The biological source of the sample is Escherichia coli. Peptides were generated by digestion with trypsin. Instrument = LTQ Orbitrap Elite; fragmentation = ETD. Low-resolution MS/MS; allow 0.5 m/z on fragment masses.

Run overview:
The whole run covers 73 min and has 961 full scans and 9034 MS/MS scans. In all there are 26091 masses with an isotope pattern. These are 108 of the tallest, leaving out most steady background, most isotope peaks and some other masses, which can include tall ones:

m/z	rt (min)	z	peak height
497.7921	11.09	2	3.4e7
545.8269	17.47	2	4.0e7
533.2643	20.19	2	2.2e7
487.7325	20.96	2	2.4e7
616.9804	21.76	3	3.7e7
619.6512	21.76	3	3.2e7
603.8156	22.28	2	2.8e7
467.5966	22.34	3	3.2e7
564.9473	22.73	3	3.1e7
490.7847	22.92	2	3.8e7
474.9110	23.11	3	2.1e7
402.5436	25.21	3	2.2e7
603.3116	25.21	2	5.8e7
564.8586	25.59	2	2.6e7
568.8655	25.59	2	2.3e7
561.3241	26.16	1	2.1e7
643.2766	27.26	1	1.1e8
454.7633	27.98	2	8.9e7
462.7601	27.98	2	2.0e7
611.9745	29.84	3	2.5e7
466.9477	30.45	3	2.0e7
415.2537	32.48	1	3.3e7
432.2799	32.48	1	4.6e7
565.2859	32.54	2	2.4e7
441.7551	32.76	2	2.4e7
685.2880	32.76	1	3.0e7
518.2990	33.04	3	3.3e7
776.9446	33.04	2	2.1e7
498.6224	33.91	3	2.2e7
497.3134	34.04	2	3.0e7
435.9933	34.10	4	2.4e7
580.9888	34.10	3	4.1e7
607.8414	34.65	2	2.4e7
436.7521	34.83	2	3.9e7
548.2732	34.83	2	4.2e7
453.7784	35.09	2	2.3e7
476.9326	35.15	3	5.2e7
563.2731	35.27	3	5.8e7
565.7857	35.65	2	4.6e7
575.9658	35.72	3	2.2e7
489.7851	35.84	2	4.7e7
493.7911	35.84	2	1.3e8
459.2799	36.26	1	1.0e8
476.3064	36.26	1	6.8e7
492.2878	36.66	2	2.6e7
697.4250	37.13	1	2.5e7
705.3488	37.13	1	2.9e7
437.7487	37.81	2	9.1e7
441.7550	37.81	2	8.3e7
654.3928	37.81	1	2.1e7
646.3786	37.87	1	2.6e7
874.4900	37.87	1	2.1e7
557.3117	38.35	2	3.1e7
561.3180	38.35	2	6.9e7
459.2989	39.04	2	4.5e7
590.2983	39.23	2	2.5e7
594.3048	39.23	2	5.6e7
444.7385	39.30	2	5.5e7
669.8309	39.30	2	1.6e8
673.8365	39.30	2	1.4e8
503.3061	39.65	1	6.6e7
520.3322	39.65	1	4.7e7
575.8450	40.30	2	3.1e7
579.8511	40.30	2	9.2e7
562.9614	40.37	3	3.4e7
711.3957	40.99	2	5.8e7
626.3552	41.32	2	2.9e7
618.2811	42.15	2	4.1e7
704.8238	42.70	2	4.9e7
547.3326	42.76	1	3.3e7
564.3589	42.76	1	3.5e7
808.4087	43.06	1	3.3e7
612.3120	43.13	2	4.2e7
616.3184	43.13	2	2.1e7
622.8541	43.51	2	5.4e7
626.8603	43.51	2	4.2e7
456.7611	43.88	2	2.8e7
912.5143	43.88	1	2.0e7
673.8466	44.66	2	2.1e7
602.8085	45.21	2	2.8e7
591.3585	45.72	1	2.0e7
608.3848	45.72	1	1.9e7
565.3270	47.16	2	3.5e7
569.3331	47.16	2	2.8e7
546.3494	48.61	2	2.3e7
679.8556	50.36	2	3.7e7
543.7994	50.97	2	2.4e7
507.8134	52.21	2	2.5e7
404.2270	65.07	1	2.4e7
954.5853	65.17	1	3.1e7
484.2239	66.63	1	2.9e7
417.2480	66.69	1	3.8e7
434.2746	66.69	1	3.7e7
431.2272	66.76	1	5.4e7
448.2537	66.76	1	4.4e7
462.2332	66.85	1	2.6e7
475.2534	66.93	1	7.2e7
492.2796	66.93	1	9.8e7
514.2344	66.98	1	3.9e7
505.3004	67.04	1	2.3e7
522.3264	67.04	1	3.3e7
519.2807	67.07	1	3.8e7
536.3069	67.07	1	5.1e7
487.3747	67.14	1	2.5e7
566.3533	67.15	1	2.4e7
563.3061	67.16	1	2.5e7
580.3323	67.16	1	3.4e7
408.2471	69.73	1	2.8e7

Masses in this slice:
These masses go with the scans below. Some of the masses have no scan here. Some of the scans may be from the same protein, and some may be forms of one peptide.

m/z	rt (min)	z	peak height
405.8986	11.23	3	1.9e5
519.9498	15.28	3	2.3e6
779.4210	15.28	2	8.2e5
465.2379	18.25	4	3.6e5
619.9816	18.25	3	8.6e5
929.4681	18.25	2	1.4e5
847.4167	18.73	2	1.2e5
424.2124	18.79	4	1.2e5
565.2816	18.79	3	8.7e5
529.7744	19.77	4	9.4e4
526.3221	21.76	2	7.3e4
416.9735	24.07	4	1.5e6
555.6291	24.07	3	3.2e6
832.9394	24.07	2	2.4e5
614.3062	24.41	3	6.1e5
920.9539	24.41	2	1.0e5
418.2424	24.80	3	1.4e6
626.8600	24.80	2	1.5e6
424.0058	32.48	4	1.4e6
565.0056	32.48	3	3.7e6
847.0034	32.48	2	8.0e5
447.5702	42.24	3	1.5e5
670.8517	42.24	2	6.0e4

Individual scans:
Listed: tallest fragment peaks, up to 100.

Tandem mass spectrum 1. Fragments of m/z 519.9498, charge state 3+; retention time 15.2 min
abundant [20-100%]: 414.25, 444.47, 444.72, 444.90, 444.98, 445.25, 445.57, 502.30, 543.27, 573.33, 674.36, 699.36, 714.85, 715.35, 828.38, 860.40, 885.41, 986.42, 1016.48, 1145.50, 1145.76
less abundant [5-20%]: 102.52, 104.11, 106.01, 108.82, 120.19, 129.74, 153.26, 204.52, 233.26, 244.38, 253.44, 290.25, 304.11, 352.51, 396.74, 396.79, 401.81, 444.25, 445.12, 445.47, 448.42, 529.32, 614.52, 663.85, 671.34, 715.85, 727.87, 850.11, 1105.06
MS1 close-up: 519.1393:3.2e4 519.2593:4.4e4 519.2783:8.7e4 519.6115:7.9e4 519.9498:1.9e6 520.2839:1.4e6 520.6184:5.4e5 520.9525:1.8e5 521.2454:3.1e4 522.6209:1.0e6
Proposed sequence: SQLRATGEREVPSK, probability 99%
Matched peaks: 414.25 = z4, 502.30 = c4, 529.32 = z10 2+, 543.27 = z5, 573.33 = c5, 663.85 = z12 2+, 671.34 = c12 2+, 674.36 = c6, 699.36 = z6, 714.85 = c13 2+, 727.87 = z13 2+, 828.38 = z7, 860.40 = c8, 885.41 = z8, 986.42 = z9, 1016.48 = c9, 1145.50 = c10

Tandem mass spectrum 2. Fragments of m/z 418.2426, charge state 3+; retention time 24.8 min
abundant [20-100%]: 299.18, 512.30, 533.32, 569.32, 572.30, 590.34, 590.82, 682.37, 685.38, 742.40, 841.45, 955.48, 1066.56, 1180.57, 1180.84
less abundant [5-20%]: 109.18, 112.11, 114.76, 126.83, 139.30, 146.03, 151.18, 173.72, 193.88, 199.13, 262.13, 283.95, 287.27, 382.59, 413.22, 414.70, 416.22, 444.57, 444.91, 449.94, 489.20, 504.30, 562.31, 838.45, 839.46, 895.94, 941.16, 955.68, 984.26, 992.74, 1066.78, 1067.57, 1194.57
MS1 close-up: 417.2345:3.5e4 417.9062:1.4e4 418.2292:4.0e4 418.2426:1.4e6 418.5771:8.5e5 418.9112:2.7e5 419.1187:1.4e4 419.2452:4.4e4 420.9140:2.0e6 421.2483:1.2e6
Proposed sequence: GNQVRIGVNAPK, probability 99%
Matched peaks: 299.18 = z3, 413.22 = z4, 416.22 = c4, 512.30 = z5, 533.32 = z10 2+, 562.31 = c11 2+, 569.32 = z6, 572.30 = c5, 590.34 = z11 2+, 682.37 = z7, 685.38 = c6, 742.40 = c7, 838.45 = z8, 841.45 = c8, 955.48 = c9

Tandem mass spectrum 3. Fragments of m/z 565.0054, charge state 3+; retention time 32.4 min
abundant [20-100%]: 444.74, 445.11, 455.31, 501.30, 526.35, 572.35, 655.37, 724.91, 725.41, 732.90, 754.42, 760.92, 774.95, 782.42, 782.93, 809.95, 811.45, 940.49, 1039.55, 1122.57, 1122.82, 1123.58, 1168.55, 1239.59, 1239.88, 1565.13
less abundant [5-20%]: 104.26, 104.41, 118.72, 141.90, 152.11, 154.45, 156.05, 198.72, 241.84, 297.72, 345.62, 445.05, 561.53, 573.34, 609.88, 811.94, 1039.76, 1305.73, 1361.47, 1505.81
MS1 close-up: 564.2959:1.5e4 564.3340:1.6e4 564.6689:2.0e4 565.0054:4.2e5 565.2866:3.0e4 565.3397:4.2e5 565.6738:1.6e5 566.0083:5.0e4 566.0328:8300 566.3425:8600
Proposed sequence: EVRVASPAIVEAKPVK, probability 99%
Matched peaks: 455.31 = z4, 501.30 = c4, 526.35 = z5, 572.35 = c5, 655.37 = z6, 725.41 = z14 2+, 732.90 = c14 2+ or y14 2+, 754.42 = z7, 774.95 = z15 2+, 782.42 = c15 2+, 940.49 = c9, 1039.55 = c10, 1122.57 = z11, 1168.55 = c11, 1239.59 = c12

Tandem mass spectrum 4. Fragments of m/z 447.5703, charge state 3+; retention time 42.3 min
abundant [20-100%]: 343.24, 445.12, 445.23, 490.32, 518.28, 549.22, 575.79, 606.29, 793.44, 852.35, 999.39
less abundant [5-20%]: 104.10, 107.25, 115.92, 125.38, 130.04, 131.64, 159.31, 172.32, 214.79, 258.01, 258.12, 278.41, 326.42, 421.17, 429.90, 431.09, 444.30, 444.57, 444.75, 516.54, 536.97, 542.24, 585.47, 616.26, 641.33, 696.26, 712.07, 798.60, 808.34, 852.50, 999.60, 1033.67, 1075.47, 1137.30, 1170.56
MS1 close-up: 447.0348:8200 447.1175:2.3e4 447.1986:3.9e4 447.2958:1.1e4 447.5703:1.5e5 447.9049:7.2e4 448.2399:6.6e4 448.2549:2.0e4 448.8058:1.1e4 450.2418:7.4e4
Proposed sequence: SSDNQFRFVLK, probability 99%
Matched peaks: 343.24 = z3, 421.17 = c4, 490.32 = z4, 518.28 = z8 2+, 549.22 = c5, 575.79 = z9 2+, 606.29 = c10 2+, 696.26 = c6, 793.44 = z6, 852.35 = c7, 999.39 = c8

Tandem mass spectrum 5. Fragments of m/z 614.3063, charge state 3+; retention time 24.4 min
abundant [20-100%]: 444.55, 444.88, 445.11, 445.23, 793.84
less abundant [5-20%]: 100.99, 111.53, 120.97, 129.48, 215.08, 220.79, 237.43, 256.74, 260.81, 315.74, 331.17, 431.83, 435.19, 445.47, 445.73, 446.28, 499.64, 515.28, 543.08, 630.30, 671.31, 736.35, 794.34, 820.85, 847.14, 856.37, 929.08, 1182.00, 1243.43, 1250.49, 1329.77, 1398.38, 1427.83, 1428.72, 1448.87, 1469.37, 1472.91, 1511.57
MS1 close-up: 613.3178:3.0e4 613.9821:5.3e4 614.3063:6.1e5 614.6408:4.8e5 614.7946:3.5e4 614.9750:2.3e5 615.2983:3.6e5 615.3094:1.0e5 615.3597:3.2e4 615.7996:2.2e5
Proposed sequence: [-17.0265]-QKDEVAERQQDLAEAK, probability 99%
Matched peaks: 331.17 = z3, 515.28 = z5, 543.08 = c9 2+, 630.30 = z6, 671.31 = c6, 736.35 = z13 2+, 793.84 = z14 2+, 820.85 = c14 2+, 856.37 = c15 2+

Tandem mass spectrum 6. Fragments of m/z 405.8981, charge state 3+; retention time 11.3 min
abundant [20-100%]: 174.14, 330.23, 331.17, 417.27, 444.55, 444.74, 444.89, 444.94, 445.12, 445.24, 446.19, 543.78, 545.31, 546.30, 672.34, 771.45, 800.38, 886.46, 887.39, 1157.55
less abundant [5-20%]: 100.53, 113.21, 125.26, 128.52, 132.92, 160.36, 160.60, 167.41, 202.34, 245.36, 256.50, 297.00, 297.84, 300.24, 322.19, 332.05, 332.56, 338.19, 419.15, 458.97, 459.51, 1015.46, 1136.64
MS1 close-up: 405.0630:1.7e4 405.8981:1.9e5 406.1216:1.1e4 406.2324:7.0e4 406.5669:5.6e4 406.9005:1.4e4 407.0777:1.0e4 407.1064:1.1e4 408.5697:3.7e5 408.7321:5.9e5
Proposed sequence: RRSQILDEAK, probability 99%
Matched peaks: 174.14 = c1, 330.23 = c2, 331.17 = z3, 417.27 = c3, 444.55 = z8 2+, 446.19 = z4, 543.78 = c9 2+, 545.31 = c4, 672.34 = z6, 771.45 = c6, 800.38 = z7, 886.46 = c7, 1015.46 = c8

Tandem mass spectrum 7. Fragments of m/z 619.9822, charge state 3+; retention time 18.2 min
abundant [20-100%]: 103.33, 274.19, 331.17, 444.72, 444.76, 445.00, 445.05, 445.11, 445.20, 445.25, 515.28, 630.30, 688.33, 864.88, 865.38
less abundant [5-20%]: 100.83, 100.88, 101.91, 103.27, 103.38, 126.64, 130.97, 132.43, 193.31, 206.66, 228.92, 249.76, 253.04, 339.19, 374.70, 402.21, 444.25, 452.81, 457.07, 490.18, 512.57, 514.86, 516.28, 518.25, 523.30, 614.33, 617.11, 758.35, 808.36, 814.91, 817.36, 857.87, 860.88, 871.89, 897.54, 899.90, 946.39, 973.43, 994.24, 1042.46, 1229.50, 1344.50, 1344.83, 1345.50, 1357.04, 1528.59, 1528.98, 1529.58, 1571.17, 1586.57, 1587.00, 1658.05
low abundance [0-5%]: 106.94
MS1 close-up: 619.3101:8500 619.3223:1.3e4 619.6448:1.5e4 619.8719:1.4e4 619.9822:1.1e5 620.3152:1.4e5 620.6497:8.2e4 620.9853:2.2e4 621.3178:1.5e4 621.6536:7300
Against scan 5, this peptide measures about 17.03 Da heavier. Shared peaks include scan 5's z3, z5 and z6. Shifted by that mass, divided by the ion's charge: scan 5's c6 to 688.33, c15 2+ to 864.88.
Proposed sequence: QKDEVAERQQDLAEAK, probability 99%
Matched peaks: 274.19 = c2, 331.17 = z3, 402.21 = z4, 515.28 = z5, 518.25 = c4, 630.30 = z6, 688.33 = c6, 758.35 = z7, 817.36 = c7, 857.87 = z15 2+, 864.88 = c15 2+, 973.43 = c8, 1042.46 = z9, 1229.50 = c10, 1344.50 = c11

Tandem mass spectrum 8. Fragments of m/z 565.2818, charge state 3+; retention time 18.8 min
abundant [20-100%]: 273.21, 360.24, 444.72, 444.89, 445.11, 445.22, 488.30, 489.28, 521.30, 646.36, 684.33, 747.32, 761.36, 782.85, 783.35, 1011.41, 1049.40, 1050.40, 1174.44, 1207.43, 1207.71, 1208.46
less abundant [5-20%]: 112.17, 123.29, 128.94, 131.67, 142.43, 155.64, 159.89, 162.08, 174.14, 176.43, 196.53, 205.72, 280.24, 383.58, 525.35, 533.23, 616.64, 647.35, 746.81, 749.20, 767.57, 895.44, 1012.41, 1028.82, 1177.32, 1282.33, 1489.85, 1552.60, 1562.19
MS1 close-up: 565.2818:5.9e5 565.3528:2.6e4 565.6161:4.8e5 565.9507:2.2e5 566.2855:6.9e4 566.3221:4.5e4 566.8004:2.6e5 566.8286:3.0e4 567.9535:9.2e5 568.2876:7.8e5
Proposed sequence: RVSQASDSYYYRAK, probability 99%
Matched peaks: 174.14 = c1, 273.21 = c2, 280.24 = c5 2+, 360.24 = c3, 488.30 = c4, 521.30 = z4, 525.35 = z8 2+, 646.36 = c6, 684.33 = z5, 747.32 = c12 2+, 761.36 = c7, 782.85 = c13 2+, 1011.41 = c9, 1049.40 = z8, 1174.44 = c10, 1207.43 = z10

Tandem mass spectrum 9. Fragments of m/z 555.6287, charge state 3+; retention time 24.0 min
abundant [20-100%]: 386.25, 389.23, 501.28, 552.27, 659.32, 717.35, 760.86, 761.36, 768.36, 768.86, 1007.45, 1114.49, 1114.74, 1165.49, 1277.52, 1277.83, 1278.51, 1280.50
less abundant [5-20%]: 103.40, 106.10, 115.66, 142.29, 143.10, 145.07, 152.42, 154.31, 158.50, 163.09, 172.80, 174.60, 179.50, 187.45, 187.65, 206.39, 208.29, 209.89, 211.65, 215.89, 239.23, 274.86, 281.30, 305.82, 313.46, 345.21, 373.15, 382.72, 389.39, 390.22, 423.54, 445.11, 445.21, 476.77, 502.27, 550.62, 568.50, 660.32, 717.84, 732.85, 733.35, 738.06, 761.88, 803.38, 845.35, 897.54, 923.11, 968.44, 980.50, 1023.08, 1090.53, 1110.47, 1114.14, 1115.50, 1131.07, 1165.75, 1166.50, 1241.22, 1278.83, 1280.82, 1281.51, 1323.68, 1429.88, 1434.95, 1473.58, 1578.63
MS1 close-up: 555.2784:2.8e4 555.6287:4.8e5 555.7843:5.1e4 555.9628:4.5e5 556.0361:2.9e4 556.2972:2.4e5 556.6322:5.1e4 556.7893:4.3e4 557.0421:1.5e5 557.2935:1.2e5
Proposed sequence: QSRYRLGETGDAIAK, probability 99%
Matched peaks: 386.25 = z4, 389.23 = c3, 423.54 = z9 2+, 501.28 = z5, 552.27 = c4, 659.32 = z7, 717.35 = z13 2+, 732.85 = c13 2+, 760.86 = z14 2+, 768.36 = c14 2+, 845.35 = z9, 1007.45 = c8, 1114.49 = z11, 1165.49 = c10, 1277.52 = z12, 1280.50 = c11

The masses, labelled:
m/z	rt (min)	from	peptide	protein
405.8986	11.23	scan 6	RRSQILDEAK	atpF
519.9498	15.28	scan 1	SQLRATGEREVPSK	nrdR
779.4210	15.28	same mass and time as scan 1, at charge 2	SQLRATGEREVPSK	nrdR
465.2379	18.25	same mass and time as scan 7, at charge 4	QKDEVAERQQDLAEAK	yqjC
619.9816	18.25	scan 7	QKDEVAERQQDLAEAK	yqjC
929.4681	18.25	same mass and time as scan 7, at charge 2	QKDEVAERQQDLAEAK	yqjC
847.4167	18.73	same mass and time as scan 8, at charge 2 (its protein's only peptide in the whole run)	RVSQASDSYYYRAK	elaB (rests on one peptide)
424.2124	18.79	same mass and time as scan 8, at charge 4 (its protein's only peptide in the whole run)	RVSQASDSYYYRAK	elaB (rests on one peptide)
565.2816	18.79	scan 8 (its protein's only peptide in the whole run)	RVSQASDSYYYRAK	elaB (rests on one peptide)
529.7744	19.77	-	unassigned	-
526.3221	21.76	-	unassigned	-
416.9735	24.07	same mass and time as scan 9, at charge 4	QSRYRLGETGDAIAK	yqjD
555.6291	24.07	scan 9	QSRYRLGETGDAIAK	yqjD
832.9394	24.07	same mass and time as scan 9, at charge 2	QSRYRLGETGDAIAK	yqjD
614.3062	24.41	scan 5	[-17.0265]-QKDEVAERQQDLAEAK	yqjC
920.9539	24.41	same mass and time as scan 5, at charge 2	[-17.0265]-QKDEVAERQQDLAEAK	yqjC
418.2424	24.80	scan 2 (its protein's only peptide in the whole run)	GNQVRIGVNAPK	csrA (rests on one peptide)
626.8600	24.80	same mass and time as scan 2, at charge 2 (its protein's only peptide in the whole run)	GNQVRIGVNAPK	csrA (rests on one peptide)
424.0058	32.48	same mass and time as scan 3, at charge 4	EVRVASPAIVEAKPVK	seqA
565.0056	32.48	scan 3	EVRVASPAIVEAKPVK	seqA
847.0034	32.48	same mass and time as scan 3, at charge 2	EVRVASPAIVEAKPVK	seqA
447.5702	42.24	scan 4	SSDNQFRFVLK	yegP
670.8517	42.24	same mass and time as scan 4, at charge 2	SSDNQFRFVLK	yegP